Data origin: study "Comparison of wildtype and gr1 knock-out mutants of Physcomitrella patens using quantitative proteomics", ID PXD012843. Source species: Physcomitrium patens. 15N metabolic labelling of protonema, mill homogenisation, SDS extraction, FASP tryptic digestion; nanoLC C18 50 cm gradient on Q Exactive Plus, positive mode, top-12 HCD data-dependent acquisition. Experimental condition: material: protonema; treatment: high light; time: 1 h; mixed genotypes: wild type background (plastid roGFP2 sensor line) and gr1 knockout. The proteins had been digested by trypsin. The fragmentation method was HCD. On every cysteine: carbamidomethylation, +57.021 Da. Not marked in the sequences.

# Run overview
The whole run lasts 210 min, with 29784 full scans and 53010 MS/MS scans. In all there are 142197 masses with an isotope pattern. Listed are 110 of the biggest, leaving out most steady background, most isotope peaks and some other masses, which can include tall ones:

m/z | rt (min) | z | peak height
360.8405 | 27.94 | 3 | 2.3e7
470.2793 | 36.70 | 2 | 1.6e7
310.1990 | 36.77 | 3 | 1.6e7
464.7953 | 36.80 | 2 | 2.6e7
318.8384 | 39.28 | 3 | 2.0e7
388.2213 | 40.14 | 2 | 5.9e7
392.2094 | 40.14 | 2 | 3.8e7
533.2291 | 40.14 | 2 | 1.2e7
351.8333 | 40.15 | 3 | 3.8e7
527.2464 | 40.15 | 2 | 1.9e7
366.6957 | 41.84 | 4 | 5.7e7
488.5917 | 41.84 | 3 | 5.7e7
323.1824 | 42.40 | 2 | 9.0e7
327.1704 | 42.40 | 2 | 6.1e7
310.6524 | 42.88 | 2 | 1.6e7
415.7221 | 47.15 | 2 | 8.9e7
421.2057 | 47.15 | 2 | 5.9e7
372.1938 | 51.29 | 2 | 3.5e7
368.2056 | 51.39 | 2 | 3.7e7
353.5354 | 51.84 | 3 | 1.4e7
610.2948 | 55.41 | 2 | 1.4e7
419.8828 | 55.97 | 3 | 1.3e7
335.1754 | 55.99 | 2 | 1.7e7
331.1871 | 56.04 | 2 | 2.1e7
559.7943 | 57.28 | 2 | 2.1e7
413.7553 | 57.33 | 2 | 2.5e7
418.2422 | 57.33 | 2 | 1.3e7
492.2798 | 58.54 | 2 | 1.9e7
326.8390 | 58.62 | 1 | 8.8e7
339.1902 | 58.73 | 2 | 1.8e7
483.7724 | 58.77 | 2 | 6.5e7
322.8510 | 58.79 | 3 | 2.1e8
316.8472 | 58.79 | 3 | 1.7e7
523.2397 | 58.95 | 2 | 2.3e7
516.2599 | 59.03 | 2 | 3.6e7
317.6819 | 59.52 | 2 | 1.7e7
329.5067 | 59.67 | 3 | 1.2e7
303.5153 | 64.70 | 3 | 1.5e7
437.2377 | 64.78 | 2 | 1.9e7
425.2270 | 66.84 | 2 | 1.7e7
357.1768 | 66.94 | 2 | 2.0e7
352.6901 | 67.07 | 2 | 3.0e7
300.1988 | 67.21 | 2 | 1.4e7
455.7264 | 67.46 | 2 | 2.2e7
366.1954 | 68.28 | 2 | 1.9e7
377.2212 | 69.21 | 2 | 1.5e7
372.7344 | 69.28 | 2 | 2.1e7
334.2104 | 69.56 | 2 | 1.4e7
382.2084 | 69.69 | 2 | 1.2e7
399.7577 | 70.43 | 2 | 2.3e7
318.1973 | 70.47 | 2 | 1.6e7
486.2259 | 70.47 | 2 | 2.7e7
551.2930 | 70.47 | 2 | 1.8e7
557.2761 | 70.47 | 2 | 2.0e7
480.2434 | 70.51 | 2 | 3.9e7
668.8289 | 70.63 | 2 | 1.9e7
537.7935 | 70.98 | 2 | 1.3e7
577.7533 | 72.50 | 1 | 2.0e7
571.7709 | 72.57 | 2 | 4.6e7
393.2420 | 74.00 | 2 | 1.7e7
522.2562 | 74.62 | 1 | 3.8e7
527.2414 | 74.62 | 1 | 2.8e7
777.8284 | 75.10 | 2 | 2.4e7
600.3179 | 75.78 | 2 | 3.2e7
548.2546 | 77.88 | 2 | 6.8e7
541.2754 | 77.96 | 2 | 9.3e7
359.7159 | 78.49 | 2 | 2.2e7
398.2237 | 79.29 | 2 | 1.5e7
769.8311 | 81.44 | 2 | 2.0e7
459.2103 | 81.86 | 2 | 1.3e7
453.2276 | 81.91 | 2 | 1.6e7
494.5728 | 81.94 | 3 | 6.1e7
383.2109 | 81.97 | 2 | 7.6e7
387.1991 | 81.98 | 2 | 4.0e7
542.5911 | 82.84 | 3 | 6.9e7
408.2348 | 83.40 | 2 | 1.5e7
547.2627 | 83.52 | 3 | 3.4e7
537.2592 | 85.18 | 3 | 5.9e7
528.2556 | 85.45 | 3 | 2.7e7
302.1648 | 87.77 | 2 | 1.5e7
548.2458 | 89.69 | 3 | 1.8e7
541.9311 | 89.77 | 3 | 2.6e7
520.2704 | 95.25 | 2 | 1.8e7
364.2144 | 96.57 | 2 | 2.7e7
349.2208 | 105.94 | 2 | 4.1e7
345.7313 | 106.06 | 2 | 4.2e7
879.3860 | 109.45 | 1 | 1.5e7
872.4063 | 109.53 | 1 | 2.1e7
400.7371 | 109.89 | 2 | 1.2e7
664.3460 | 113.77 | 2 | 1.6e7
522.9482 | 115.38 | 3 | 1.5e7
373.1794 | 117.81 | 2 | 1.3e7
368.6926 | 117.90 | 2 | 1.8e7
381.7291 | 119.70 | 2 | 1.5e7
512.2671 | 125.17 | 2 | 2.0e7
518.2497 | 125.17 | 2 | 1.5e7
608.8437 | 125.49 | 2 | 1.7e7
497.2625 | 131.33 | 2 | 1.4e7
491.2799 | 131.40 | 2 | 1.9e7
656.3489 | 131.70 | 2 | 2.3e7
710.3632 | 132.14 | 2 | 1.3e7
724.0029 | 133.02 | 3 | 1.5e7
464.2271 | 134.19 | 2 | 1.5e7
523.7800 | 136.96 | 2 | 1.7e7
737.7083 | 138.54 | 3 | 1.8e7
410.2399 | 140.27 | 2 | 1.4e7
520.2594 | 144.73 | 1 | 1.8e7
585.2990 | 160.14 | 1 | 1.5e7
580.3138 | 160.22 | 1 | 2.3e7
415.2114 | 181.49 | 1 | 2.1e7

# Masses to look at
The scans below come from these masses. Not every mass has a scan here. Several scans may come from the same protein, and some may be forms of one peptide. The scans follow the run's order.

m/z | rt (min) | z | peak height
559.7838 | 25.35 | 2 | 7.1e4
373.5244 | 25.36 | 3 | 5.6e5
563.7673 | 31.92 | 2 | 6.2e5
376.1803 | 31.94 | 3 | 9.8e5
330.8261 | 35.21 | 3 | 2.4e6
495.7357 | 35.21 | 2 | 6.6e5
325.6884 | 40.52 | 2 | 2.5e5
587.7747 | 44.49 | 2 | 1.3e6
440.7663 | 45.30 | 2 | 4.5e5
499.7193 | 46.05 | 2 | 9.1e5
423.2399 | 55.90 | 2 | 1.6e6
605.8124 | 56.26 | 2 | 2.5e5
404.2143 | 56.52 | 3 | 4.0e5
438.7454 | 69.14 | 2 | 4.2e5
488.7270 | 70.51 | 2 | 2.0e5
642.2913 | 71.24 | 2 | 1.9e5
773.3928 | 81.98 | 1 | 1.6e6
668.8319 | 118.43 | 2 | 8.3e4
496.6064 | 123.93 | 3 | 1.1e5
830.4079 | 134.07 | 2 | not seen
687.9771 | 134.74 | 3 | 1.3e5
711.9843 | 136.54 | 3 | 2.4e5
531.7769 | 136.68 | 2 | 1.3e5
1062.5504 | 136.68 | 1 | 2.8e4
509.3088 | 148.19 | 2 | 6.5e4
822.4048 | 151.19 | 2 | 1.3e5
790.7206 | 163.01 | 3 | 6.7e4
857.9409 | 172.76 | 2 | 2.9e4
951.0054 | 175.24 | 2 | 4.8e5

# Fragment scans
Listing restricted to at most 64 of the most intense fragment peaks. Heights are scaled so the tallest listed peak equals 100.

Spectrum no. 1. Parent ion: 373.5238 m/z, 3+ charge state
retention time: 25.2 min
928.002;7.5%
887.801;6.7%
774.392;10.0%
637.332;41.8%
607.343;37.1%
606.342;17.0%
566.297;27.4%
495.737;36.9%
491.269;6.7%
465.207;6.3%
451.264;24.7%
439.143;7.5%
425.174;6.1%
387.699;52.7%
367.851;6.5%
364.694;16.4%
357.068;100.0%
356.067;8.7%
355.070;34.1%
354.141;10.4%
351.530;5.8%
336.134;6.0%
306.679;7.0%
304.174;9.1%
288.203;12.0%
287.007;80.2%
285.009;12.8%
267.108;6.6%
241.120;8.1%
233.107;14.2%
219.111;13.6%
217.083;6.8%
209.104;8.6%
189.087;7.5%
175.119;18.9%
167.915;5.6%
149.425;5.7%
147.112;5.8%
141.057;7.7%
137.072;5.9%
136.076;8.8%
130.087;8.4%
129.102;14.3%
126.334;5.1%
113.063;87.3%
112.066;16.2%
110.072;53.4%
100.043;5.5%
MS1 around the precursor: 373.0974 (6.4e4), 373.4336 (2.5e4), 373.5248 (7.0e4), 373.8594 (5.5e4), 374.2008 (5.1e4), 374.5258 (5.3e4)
ID: KSEHADYLR
P(correct): 99%
Peak labels: 110.072 is immonium H | 136.076 is immonium Y | 175.119 is y1 | 233.107 is b4-NH3++ | 288.203 is y2 | 336.134 is int. SEH-H2O | 354.141 is int. SEH | 367.851 is precursor-NH3+++ | 387.699 is y6++ | 451.264 is y3 | 465.207 is b4-NH3 | 495.737 is y8++ | 566.297 is y4 | 637.332 is y5 | 774.392 is y6

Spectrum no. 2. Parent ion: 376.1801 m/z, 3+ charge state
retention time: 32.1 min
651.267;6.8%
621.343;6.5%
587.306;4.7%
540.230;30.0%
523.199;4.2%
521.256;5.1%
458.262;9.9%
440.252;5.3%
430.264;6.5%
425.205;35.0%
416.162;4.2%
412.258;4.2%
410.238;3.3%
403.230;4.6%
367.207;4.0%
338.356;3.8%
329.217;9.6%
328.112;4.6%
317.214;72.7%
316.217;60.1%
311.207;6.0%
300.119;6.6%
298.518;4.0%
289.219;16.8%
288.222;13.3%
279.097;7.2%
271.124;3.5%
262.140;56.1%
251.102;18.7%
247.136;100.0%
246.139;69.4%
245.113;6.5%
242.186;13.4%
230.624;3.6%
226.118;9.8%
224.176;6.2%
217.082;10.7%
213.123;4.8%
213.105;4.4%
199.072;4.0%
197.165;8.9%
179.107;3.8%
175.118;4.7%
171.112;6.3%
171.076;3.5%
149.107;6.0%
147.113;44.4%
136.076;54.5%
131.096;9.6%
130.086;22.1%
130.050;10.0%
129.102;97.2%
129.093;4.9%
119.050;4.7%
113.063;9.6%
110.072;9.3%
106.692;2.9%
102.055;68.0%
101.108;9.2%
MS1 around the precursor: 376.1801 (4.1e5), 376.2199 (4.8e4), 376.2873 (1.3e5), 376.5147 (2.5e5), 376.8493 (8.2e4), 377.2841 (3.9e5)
ID: KISEEDYDK
P(correct): 99%
Peak labels: 101.108 is a1 | 102.055 is immonium E | 129.102 is y1-H2O | 130.086 is y1-NH3 | 136.076 is immonium Y | 147.113 is y1 | 213.105 is y3++ | 224.176 is b2-H2O | 242.186 is b2 | 245.113 is y2-NH3 | 262.140 is y2 | 311.207 is b3-H2O | 329.217 is b3 | 425.205 is y3 | 430.264 is a4 | 440.252 is b4-H2O | 458.262 is b4 | 523.199 is y4-NH3 | 540.230 is y4 | 587.306 is b5 | 651.267 is y5-H2O

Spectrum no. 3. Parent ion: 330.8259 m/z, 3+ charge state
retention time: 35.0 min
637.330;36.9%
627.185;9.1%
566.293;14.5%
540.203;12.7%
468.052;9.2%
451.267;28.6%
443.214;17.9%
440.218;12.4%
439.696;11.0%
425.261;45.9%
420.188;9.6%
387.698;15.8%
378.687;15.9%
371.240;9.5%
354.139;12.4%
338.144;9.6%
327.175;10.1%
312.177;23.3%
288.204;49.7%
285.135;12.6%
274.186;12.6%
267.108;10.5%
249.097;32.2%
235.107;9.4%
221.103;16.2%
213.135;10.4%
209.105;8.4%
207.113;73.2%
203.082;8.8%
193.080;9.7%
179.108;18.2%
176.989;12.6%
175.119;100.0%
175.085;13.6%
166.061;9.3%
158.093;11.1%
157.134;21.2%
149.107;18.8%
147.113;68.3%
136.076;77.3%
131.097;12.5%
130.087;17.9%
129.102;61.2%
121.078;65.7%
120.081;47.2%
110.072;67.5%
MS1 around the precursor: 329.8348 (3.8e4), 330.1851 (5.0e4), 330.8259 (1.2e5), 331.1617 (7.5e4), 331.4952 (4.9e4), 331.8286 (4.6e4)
Relative to scan 1, the neutral mass is about 128.09 Da lighter. Recurring here: that scan's y1, y2, y3, y4, y5 and y6++.
ID: SEHADYLR
P(correct): 99%
Peak labels: 110.072 is immonium H | 136.076 is immonium Y | 158.093 is y1-NH3 | 175.119 is y1 | 288.204 is y2 | 338.144 is int. EHA | 354.139 is b3 | 387.698 is y6++ | 443.214 is y7-H2O++ | 451.267 is y3 | 540.203 is b5 | 566.293 is y4 | 637.330 is y5

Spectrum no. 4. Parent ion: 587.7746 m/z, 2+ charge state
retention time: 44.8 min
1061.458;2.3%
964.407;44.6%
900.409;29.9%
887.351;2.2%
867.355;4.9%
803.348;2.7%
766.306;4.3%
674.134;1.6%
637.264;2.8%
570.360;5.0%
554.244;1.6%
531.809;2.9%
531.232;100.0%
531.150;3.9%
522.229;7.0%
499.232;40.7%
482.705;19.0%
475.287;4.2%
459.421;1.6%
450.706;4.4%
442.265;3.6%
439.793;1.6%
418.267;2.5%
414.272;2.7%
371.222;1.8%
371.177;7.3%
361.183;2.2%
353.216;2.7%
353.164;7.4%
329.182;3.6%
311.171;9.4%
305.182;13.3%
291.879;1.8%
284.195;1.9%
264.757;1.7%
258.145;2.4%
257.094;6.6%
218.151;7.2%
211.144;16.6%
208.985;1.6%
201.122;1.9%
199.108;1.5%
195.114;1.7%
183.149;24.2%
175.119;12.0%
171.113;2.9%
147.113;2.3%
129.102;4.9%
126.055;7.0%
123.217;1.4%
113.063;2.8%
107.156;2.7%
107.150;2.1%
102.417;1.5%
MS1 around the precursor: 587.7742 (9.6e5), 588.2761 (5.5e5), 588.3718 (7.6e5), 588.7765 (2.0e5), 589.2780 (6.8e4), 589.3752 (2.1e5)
ID: IPPTEEM[Oxidation]ADR
P(correct): 99%
Peak labels: 171.113 is int. PT-CO | 175.119 is y1 | 183.149 is a2 | 195.114 is int. PP | 199.108 is int. PT | 211.144 is b2 | 361.183 is y3 | 450.706 is y8-CH4SO++ | 482.705 is y8++ | 499.232 is y9-CH4SO++ | 522.229 is y9-H2O++ | 531.232 is y9++ | 554.244 is int. PPTEE | 637.264 is y5 | 766.306 is y6 | 803.348 is y7-CH4SO | 867.355 is y7 | 900.409 is y8-CH4SO | 964.407 is y8 | 1061.458 is y9

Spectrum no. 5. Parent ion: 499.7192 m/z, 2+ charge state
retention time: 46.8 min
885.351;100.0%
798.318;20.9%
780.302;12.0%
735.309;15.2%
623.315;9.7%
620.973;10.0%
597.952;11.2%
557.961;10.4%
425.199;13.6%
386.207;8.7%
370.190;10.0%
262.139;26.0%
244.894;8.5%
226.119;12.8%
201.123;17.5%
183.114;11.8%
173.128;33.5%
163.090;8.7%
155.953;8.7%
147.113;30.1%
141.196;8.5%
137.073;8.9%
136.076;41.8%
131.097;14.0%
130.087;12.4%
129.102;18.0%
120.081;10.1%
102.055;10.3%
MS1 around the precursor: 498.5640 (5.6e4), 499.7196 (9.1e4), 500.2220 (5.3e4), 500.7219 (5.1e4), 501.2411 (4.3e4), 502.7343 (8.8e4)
Against scan 2, this peptide measures about 128.09 Da lighter. Shared peaks include scan 2's y1, y2 and y3. Moved by the same mass: that scan's b3 to 201.123 (b2 here).
ID: ISEEDYDK
P(correct): 99%
Peak labels: 102.055 is immonium E | 129.102 is y1-H2O | 130.087 is y1-NH3 | 136.076 is immonium Y | 147.113 is y1 | 173.128 is a2 | 183.114 is b2-H2O | 201.123 is b2 | 262.139 is y2 | 425.199 is y3 | 780.302 is y6-H2O | 798.318 is y6 | 885.351 is y7

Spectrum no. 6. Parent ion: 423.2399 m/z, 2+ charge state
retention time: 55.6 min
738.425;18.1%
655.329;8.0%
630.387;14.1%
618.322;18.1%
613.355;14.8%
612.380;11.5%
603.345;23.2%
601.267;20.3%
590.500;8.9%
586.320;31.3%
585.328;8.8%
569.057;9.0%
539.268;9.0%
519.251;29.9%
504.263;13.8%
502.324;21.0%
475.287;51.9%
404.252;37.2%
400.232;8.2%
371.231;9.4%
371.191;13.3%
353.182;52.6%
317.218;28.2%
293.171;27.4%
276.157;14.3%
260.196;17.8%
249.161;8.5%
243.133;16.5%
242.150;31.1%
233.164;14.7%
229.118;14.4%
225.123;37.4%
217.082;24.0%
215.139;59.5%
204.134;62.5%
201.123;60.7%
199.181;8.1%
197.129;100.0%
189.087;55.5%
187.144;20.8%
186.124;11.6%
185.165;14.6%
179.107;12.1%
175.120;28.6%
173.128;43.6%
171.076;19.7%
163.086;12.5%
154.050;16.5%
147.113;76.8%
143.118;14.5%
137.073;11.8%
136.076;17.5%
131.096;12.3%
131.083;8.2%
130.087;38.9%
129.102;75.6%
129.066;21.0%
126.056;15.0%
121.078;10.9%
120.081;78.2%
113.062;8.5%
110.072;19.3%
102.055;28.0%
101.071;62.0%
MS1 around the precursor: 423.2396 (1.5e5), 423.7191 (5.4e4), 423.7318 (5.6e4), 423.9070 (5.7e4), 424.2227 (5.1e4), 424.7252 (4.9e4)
ID: ELQASLGK
P(correct): 99%
Peak labels: 101.071 is immonium Q | 102.055 is a1 | 129.102 is y1-H2O | 130.087 is y1-NH3 | 147.113 is y1 | 186.124 is y2-H2O | 204.134 is y2 | 215.139 is a2 | 225.123 is b2-H2O | 243.133 is b2 | 293.171 is y6-H2O++ | 317.218 is y3 | 353.182 is b3-H2O | 371.191 is b3 | 404.252 is y4 | 475.287 is y5 | 586.320 is y6-NH3 | 603.345 is y6

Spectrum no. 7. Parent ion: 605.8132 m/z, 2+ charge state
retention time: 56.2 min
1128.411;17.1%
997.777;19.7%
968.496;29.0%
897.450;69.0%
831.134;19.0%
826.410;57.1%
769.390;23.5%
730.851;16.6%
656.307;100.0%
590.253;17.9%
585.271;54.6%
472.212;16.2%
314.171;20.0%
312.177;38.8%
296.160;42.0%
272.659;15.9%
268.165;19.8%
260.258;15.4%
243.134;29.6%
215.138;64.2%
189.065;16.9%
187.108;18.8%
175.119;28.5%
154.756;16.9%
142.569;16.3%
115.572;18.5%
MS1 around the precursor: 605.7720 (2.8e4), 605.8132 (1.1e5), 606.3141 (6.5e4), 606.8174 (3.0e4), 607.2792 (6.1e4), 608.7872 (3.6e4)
ID: ELAAGLAGSEHR
P(correct): 99%
Peak labels: 175.119 is y1 | 215.138 is a2 | 243.134 is b2 | 296.160 is b3-H2O | 312.177 is y2 | 314.171 is b3 | 585.271 is y5 | 656.307 is y6 | 769.390 is y7 | 826.410 is y8 | 897.450 is y9 | 968.496 is y10

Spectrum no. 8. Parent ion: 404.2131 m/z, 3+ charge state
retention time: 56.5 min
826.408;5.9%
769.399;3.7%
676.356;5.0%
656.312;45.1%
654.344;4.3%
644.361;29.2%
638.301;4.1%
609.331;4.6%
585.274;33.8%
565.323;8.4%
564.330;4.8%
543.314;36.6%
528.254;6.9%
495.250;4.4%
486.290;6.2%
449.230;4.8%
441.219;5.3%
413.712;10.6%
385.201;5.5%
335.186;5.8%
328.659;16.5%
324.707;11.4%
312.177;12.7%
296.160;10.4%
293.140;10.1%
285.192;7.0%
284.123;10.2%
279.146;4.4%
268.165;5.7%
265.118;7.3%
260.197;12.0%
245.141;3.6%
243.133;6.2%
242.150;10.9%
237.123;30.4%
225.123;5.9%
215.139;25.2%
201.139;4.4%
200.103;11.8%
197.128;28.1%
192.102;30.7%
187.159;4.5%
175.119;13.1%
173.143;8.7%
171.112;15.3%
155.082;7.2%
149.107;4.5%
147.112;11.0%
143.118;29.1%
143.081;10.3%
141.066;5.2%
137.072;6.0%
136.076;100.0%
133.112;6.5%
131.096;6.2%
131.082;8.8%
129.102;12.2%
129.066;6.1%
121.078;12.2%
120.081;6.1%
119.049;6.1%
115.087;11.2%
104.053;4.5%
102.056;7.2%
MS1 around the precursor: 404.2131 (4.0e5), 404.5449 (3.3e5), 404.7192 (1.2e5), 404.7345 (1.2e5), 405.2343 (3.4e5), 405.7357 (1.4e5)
Same neutral mass as scan 7, in a different charge state and at about the same time. The peaks in common include scan 7's b2, y1, y2, y5, y6, y7 and y8.
ID: ELAAGLAGSEHR
P(correct): 99%
Peak labels: 102.056 is a1 | 175.119 is y1 | 200.103 is int. AAG | 215.139 is a2 | 225.123 is b2-H2O | 242.150 is int. AGL | 243.133 is b2 | 293.140 is y5++ | 296.160 is b3-H2O | 312.177 is y2 | 328.659 is y6++ | 413.712 is y8++ | 441.219 is y3 | 449.230 is y9++ | 528.254 is y4 | 585.274 is y5 | 638.301 is y6-H2O | 656.312 is y6 | 769.399 is y7 | 826.408 is y8

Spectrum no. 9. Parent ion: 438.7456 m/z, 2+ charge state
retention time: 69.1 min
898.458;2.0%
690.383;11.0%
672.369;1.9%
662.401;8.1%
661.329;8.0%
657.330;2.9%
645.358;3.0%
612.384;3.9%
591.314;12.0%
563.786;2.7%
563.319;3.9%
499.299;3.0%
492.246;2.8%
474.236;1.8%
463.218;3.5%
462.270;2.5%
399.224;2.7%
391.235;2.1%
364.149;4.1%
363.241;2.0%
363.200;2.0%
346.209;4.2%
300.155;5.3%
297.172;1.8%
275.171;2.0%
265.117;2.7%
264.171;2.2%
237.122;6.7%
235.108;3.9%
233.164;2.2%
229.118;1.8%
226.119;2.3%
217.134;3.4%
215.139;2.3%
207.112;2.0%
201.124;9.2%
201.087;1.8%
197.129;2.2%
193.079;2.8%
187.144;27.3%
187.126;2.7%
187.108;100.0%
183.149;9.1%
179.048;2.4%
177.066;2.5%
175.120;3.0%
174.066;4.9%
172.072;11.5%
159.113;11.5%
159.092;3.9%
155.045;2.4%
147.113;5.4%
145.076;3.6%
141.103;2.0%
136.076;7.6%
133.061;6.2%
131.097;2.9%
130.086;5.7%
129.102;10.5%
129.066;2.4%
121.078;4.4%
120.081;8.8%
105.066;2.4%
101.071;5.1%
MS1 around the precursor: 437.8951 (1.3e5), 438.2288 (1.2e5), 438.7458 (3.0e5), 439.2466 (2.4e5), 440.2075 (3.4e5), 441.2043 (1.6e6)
ID: KYAEVVPA
P(correct): 90%
Peak labels: 136.076 is immonium Y | 187.108 is y2 | 264.171 is a2 | 300.155 is int. AEV | 363.200 is b3 | 364.149 is int. YAE | 399.224 is int. AEVV | 463.218 is int. YAEV | 474.236 is b4-H2O | 492.246 is b4 | 563.319 is a5 | 591.314 is b5 | 672.369 is b6-H2O | 690.383 is b6

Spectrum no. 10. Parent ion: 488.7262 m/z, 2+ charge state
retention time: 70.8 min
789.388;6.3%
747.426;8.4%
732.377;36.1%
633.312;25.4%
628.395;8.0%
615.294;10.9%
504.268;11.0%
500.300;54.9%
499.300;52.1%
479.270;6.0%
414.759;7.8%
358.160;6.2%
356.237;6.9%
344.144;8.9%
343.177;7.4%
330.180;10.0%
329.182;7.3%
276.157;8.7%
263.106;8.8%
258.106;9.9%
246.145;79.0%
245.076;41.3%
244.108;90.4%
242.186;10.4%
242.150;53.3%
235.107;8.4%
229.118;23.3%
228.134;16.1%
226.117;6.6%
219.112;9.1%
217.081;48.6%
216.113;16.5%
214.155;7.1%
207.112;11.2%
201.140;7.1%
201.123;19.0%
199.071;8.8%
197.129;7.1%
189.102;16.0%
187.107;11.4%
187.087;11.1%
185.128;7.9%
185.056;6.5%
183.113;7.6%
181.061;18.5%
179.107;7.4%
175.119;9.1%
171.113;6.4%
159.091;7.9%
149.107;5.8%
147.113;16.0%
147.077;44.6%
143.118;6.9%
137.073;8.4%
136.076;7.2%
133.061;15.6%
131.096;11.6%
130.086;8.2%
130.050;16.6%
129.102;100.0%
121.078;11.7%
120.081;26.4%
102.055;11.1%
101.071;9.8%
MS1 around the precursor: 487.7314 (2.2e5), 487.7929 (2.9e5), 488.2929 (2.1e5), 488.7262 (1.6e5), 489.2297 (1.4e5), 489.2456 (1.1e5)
ID: DEVEDLEK
P(correct): 98%
Peak labels: 102.055 is immonium E | 129.102 is y1-H2O | 130.086 is y1-NH3 | 147.113 is y1 | 217.081 is a2 | 245.076 is b2 | 276.157 is y2 | 344.144 is b3 | 504.268 is y4 | 615.294 is y5-H2O | 633.312 is y5 | 732.377 is y6

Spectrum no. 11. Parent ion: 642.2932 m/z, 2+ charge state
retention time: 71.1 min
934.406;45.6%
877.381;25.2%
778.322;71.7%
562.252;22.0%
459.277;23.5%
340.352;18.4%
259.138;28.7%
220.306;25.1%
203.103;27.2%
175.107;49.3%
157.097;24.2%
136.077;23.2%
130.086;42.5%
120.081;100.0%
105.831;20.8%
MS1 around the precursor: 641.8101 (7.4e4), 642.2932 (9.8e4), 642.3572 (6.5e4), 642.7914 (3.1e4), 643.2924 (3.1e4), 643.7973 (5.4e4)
ID: TTFGVTDDDANK
P(correct): 90%
Peak labels: 120.081 is immonium F | 130.086 is y1-NH3 | 157.097 is int. GV | 175.107 is a2 | 203.103 is b2 | 562.252 is y5 | 778.322 is y7 | 877.381 is y8 | 934.406 is y9

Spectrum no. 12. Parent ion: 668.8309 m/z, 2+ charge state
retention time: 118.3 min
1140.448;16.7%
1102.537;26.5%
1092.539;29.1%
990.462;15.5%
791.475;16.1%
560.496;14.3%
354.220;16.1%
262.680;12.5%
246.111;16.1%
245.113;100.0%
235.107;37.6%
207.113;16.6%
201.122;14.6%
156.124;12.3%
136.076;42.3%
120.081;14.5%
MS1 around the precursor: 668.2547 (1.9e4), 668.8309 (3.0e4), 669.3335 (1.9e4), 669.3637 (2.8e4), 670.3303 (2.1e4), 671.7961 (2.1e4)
ID: YALNERPFTPE
P(correct): 40%
Peak labels: 120.081 is immonium F | 136.076 is immonium Y | 207.113 is a2 | 235.107 is b2 | 245.113 is y2 | 1092.539 is b9 | 1102.537 is y9

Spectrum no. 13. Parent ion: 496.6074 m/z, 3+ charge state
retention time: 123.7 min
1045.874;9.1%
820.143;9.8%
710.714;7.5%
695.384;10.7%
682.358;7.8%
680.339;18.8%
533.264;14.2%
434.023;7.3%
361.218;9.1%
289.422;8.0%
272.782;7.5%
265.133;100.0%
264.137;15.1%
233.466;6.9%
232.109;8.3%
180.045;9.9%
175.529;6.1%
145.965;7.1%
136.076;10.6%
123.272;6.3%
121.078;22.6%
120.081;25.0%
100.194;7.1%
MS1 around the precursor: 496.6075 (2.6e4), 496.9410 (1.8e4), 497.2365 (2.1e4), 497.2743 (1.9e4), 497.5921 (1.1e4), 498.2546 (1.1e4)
ID: CVKPPIIFGDVSR
P(correct): 90%
Peak labels: 120.081 is immonium F | 232.109 is a2 | 361.218 is y3 | 533.264 is y5 | 680.339 is y6 | 695.384 is b6

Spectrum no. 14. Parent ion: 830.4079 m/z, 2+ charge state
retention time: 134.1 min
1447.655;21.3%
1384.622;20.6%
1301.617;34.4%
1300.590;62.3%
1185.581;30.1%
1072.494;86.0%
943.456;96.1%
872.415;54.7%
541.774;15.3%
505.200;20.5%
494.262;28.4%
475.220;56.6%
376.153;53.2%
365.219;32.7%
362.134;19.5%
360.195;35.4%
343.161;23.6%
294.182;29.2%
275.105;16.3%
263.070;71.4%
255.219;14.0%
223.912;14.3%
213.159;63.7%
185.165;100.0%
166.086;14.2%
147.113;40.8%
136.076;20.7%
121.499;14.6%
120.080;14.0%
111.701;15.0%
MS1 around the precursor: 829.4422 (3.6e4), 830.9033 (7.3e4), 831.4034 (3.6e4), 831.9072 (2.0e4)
ID: LVM[Oxidation]DLEASQYEAFK
P(correct): 90%
Peak labels: 120.080 is immonium F | 136.076 is immonium Y | 147.113 is y1 | 185.165 is a2 | 213.159 is b2 | 263.070 is int. M[Oxidation]D | 294.182 is y2 | 360.195 is b3 | 365.219 is y3 | 376.153 is int. M[Oxidation]DL | 475.220 is b4 | 494.262 is y4 | 505.200 is int. M[Oxidation]DLE | 872.415 is y7 | 943.456 is y8 | 1072.494 is y9 | 1185.581 is y10 | 1447.655 is y12

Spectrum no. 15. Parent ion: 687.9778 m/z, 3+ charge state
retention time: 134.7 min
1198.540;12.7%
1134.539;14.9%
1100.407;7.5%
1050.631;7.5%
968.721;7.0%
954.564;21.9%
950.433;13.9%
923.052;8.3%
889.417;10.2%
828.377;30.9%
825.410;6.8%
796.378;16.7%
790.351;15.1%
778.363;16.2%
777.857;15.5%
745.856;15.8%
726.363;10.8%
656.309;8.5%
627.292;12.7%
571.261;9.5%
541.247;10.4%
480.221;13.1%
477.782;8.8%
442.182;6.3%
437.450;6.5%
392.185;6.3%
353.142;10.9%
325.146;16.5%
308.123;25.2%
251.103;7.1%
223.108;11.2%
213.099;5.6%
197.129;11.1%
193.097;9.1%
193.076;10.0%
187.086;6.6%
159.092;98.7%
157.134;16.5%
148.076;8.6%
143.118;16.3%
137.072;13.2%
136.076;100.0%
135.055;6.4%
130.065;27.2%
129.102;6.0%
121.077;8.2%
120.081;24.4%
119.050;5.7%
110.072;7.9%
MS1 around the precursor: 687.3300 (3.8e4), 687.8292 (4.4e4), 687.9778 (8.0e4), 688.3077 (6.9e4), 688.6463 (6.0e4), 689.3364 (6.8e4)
ID: YGWTGGEIGHDVYFSM[Oxidation]AR
P(correct): 99%
Peak labels: 110.072 is immonium H | 120.081 is immonium F | 136.076 is immonium Y | 159.092 is immonium W | 193.097 is a2 | 480.221 is y4 | 571.261 is y9++ | 627.292 is y5 | 656.309 is y11++ | 745.856 is y14-CH4SO++ | 777.857 is y14++ | 778.363 is y14++ 13C | 790.351 is y6 | 796.378 is y15-CH4SO++ | 828.377 is y15++ | 889.417 is y7 | 1134.539 is y10-CH4SO | 1198.540 is y10

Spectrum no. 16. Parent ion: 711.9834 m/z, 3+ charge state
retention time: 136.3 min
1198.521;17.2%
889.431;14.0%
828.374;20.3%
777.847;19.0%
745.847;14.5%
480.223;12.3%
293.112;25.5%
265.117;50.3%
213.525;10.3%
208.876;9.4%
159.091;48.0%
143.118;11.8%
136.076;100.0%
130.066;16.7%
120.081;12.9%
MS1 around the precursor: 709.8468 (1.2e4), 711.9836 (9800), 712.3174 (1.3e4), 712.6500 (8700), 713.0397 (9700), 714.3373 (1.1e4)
ID: YEWTGGEIGHDVYFSM[Oxidation]AR
P(correct): 90%
Peak labels: 120.081 is immonium F | 136.076 is immonium Y | 159.091 is immonium W | 265.117 is a2 | 293.112 is b2 | 480.223 is y4 | 745.847 is y14-CH4SO++ | 777.847 is y14++ | 828.374 is y15++ | 889.431 is y7 | 1198.521 is y10

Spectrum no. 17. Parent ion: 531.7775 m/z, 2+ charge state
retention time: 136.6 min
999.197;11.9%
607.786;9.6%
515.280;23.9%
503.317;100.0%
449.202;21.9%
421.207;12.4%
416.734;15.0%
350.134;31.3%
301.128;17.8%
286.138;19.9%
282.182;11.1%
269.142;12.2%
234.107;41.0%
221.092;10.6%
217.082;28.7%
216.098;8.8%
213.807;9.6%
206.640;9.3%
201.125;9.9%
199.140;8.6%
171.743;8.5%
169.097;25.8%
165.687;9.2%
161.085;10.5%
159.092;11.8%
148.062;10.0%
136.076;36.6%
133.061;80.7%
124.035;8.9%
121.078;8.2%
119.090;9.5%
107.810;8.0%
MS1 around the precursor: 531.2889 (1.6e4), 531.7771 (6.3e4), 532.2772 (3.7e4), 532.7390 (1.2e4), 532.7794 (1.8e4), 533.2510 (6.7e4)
ID: YGEVVPALTN
P(correct): 99%
Peak labels: 133.061 is y1 | 136.076 is immonium Y | 169.097 is int. PA | 216.098 is y2-H2O | 217.082 is y2-NH3 | 221.092 is b2 | 234.107 is y2 | 282.182 is int. PAL | 286.138 is int. GEV | 350.134 is b3 | 421.207 is a4 | 449.202 is b4 | 515.280 is y5

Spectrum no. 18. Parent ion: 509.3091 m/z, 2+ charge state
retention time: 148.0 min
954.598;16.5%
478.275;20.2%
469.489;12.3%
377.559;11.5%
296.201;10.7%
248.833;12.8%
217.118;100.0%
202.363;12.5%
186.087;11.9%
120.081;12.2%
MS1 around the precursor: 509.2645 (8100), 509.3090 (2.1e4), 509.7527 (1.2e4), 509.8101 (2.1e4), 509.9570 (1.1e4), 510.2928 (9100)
ID: HLNLPILPT
P(correct): 65%
Peak labels: 217.118 is y2 | 478.275 is b4

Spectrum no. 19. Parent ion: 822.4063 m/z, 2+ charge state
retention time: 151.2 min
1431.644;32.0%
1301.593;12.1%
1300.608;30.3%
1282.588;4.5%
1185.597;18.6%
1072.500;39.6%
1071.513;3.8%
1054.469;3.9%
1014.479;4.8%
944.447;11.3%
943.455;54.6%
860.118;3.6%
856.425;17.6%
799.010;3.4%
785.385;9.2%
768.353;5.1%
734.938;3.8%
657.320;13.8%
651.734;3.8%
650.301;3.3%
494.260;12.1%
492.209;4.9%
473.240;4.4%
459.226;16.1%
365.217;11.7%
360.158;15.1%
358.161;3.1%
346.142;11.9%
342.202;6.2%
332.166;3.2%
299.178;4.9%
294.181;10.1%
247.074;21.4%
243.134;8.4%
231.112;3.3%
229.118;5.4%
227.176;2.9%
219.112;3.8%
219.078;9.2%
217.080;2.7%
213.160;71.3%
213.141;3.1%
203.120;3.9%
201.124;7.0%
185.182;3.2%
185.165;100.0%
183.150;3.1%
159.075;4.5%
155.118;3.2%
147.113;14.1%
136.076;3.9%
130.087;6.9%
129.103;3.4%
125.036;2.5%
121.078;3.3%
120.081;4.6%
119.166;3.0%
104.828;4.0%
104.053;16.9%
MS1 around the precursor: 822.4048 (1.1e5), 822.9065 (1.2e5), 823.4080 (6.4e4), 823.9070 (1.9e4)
ID: LVMDLESAQYEAFK
P(correct): 98%
Peak labels: 104.053 is immonium M | 120.081 is immonium F | 129.103 is y1-H2O | 130.087 is y1-NH3 | 136.076 is immonium Y | 147.113 is y1 | 159.075 is int. SA | 185.165 is a2 | 201.124 is int. DL-CO | 213.160 is b2 | 217.080 is int. ES | 219.112 is int. AF | 229.118 is int. DL | 243.134 is int. LE | 247.074 is int. MD | 294.181 is y2 | 346.142 is int. VMD | 358.161 is int. DLE | 360.158 is int. MDL | 365.217 is y3 | 459.226 is b4 | 492.209 is int. AQYE | 494.260 is y4 | 657.320 is y5 | 768.353 is y6-NH3 | 785.385 is y6 | 856.425 is y7 | 943.455 is y8 | 1054.469 is y9-H2O | 1072.500 is y9 | 1185.597 is y10 | 1282.588 is y11-H2O | 1300.608 is y11 | 1431.644 is y12

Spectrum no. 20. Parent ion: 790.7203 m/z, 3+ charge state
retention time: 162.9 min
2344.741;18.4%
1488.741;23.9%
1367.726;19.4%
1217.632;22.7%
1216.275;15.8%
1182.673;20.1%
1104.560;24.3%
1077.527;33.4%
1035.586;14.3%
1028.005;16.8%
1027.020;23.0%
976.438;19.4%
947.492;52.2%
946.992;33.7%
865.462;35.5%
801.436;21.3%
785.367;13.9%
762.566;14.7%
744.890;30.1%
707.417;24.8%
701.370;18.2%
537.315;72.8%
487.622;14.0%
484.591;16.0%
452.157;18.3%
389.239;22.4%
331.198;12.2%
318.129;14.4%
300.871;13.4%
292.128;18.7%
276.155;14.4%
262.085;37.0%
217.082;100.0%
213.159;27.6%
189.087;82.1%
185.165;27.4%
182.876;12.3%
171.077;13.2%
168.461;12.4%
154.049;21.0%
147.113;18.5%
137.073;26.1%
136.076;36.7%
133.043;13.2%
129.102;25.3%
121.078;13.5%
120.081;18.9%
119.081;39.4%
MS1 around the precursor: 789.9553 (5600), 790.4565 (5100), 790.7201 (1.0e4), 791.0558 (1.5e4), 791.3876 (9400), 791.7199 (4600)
ID: SETCYQISLAIKDEVEDLEK
P(correct): 99%
Peak labels: 129.102 is y1-H2O | 133.043 is immonium C(cam) | 136.076 is immonium Y | 147.113 is y1 | 189.087 is a2 | 217.082 is b2 | 262.085 is int. TC | 276.155 is y2 | 292.128 is int. YQ | 318.129 is b3 | 389.239 is y3 | 452.157 is int. CYQ | 701.370 is y12++ | 744.890 is y13++ | 801.436 is y14++ | 865.462 is y15++ | 946.992 is y16++ | 947.492 is y16++ 13C | 976.438 is y8 | 1027.020 is y17++ | 1077.527 is y18++ | 1104.560 is y9 | 1217.632 is y10

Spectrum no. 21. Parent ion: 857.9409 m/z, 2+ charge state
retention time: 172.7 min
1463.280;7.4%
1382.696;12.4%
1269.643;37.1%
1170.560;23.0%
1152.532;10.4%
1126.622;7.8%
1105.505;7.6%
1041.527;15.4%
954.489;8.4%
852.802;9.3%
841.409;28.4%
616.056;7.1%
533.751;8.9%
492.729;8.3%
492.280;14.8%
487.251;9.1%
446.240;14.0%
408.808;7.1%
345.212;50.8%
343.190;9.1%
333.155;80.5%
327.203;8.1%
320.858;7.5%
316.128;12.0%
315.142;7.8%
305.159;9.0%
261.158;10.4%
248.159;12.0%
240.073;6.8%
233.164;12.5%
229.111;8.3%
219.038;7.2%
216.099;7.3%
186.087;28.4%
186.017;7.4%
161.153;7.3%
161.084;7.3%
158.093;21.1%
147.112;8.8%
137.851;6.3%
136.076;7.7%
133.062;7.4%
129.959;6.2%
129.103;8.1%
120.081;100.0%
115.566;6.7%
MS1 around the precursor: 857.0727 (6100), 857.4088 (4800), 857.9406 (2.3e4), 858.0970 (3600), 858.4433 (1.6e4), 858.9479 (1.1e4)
ID: NAFLVESLGEYFPTK
P(correct): 99%
Peak labels: 120.081 is immonium F | 129.103 is y1-H2O | 136.076 is immonium Y | 147.112 is y1 | 158.093 is a2 | 186.087 is b2 | 233.164 is int. FL-CO | 248.159 is y2 | 261.158 is int. FL | 305.159 is a3 | 315.142 is b3-H2O | 316.128 is b3-NH3 | 327.203 is y3-H2O | 333.155 is b3 | 345.212 is y3 | 446.240 is b4 | 492.280 is y4 | 841.409 is y7 | 954.489 is y8 | 1041.527 is y9 | 1170.560 is y10 | 1269.643 is y11 | 1382.696 is y12

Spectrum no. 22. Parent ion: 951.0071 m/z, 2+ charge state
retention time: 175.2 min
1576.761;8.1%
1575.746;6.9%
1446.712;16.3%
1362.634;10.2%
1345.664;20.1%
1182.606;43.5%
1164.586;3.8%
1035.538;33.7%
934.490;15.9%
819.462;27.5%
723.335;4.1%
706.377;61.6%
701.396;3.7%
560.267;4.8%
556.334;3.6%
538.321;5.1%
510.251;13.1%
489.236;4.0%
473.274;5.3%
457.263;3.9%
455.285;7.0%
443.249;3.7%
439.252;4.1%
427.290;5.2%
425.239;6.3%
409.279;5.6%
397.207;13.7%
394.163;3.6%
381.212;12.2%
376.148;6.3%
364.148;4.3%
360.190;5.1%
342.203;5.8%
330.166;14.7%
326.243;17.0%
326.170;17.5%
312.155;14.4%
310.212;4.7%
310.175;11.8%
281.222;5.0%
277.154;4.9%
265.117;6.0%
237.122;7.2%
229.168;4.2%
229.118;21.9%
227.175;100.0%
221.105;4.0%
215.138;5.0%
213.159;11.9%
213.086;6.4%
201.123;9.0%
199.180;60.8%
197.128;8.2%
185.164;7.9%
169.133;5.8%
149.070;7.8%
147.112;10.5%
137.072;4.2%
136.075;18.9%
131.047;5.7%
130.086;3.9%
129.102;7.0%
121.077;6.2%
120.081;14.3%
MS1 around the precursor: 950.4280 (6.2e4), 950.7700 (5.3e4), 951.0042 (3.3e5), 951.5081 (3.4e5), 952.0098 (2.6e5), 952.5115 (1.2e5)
ID: LLVETYFTDLPVEAYK
P(correct): 99%
Peak labels: 120.081 is immonium F | 129.102 is y1-H2O | 130.086 is y1-NH3 | 136.075 is immonium Y | 147.112 is y1 | 169.133 is int. PV-CO | 185.164 is int. LV-CO | 197.128 is int. PV | 199.180 is a2 | 201.123 is int. VE-CO | 213.159 is int. LV | 227.175 is b2 | 229.118 is int. VE | 237.122 is int. TY-CO | 265.117 is int. TY | 310.175 is y2 | 310.212 is int. LPV | 312.155 is int. VET-H2O | 326.170 is int. DLP | 326.243 is b3 | 330.166 is int. VET | 342.203 is int. LVE | 364.148 is int. FTD | 381.212 is y3 | 397.207 is int. PVEA | 425.239 is int. DLPV | 427.290 is a4 | 439.252 is int. LPVE | 443.249 is int. LVET | 455.285 is b4 | 510.251 is y4 | 538.321 is b5-H2O | 556.334 is b5 | 560.267 is int. PVEAY | 706.377 is y6 | 819.462 is y7 | 934.490 is y8 | 1035.538 is y9 | 1164.586 is y10-H2O | 1182.606 is y10 | 1345.664 is y11 | 1446.712 is y12 | 1575.746 is y13 | 1576.761 is y13 13C

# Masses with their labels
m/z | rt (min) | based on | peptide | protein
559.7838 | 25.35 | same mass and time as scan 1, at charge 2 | KSEHADYLR | 5-methyltetrahydropteroyltriglutamate--homocysteine S-methyltransferase (A9RT52)
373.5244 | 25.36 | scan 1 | KSEHADYLR | 5-methyltetrahydropteroyltriglutamate--homocysteine S-methyltransferase (A9RT52)
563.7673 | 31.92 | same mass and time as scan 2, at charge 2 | KISEEDYDK | 5-methyltetrahydropteroyltriglutamate--homocysteine S-methyltransferase (A9RT52)
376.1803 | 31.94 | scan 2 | KISEEDYDK | 5-methyltetrahydropteroyltriglutamate--homocysteine S-methyltransferase (A9RT52)
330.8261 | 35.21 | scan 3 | SEHADYLR | 5-methyltetrahydropteroyltriglutamate--homocysteine S-methyltransferase (A9RT52)
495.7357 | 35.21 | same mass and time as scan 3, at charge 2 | SEHADYLR | 5-methyltetrahydropteroyltriglutamate--homocysteine S-methyltransferase (A9RT52)
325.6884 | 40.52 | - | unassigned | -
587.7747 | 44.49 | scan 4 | IPPTEEM[Oxidation]ADR | 5-methyltetrahydropteroyltriglutamate--homocysteine S-methyltransferase (A9RT52)
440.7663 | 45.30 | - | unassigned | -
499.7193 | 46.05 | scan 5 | ISEEDYDK | 5-methyltetrahydropteroyltriglutamate--homocysteine S-methyltransferase (A9RT52)
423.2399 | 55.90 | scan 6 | ELQASLGK | a variant or close relative of 5-methyltetrahydropteroyltriglutamate--homocysteine S-methyltransferase (A9RT52)
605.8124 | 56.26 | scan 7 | ELAAGLAGSEHR | a variant or close relative of 5-methyltetrahydropteroyltriglutamate--homocysteine S-methyltransferase (A9RT52)
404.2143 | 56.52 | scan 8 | ELAAGLAGSEHR | a variant or close relative of 5-methyltetrahydropteroyltriglutamate--homocysteine S-methyltransferase (A9RT52)
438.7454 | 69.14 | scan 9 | KYAEVVPA | a variant or close relative of 5-methyltetrahydropteroyltriglutamate--homocysteine S-methyltransferase (A9RT52)
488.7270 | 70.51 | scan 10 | DEVEDLEK | 5-methyltetrahydropteroyltriglutamate--homocysteine S-methyltransferase (A9RT52)
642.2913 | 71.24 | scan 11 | TTFGVTDDDANK | Armadillo-like repeats domain-containing protein (A0A2K1KX51)
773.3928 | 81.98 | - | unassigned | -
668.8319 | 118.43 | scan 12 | YALNERPFTPE (only a guess) | Armadillo-like repeats domain-containing protein (A0A2K1KX51), if the peptide is right
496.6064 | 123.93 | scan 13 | CVKPPIIFGDVSR | 5-methyltetrahydropteroyltriglutamate--homocysteine S-methyltransferase (A9RT52)
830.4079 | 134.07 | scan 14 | LVM[Oxidation]DLEASQYEAFK | a variant or close relative of 5-methyltetrahydropteroyltriglutamate--homocysteine S-methyltransferase (A9RT52)
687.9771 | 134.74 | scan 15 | YGWTGGEIGHDVYFSM[Oxidation]AR | a variant or close relative of 5-methyltetrahydropteroyltriglutamate--homocysteine S-methyltransferase (A9RT52)
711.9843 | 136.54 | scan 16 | YEWTGGEIGHDVYFSM[Oxidation]AR | 5-methyltetrahydropteroyltriglutamate--homocysteine S-methyltransferase (A9RT52)
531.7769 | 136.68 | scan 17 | YGEVVPALTN | 5-methyltetrahydropteroyltriglutamate--homocysteine S-methyltransferase (A9RT52)
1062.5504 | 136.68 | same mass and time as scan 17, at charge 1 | YGEVVPALTN | 5-methyltetrahydropteroyltriglutamate--homocysteine S-methyltransferase (A9RT52)
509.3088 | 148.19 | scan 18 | HLNLPILPT (uncertain) | 5-methyltetrahydropteroyltriglutamate--homocysteine S-methyltransferase (A9RT52), if the peptide is right
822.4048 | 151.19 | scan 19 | LVMDLESAQYEAFK | a variant or close relative of 5-methyltetrahydropteroyltriglutamate--homocysteine S-methyltransferase (A9RT52)
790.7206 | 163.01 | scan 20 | SETCYQISLAIKDEVEDLEK | 5-methyltetrahydropteroyltriglutamate--homocysteine S-methyltransferase (A9RT52)
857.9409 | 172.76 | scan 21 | NAFLVESLGEYFPTK | Armadillo-like repeats domain-containing protein (A0A2K1KX51)
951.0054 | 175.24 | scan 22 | LLVETYFTDLPVEAYK | a variant or close relative of 5-methyltetrahydropteroyltriglutamate--homocysteine S-methyltransferase (A9RT52)

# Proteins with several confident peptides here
- Scans 1, 2, 3, 4, 5, 6, 7, 8, 9, 10, 13, 14, 15, 16, 17, 19, 20 and 22: 17 peptides of 5-methyltetrahydropteroyltriglutamate--homocysteine S-methyltransferase (LOC112274142, A9RT52) or of its close relatives. Scan 18 may belong here too.
- Scans 11 and 21: 2 peptides of Armadillo-like repeats domain-containing protein (LOC112280519, A0A2K1KX51). These scans cover residues 209-223 and 347-358 of its 398 residues. Scan 12 may belong here too.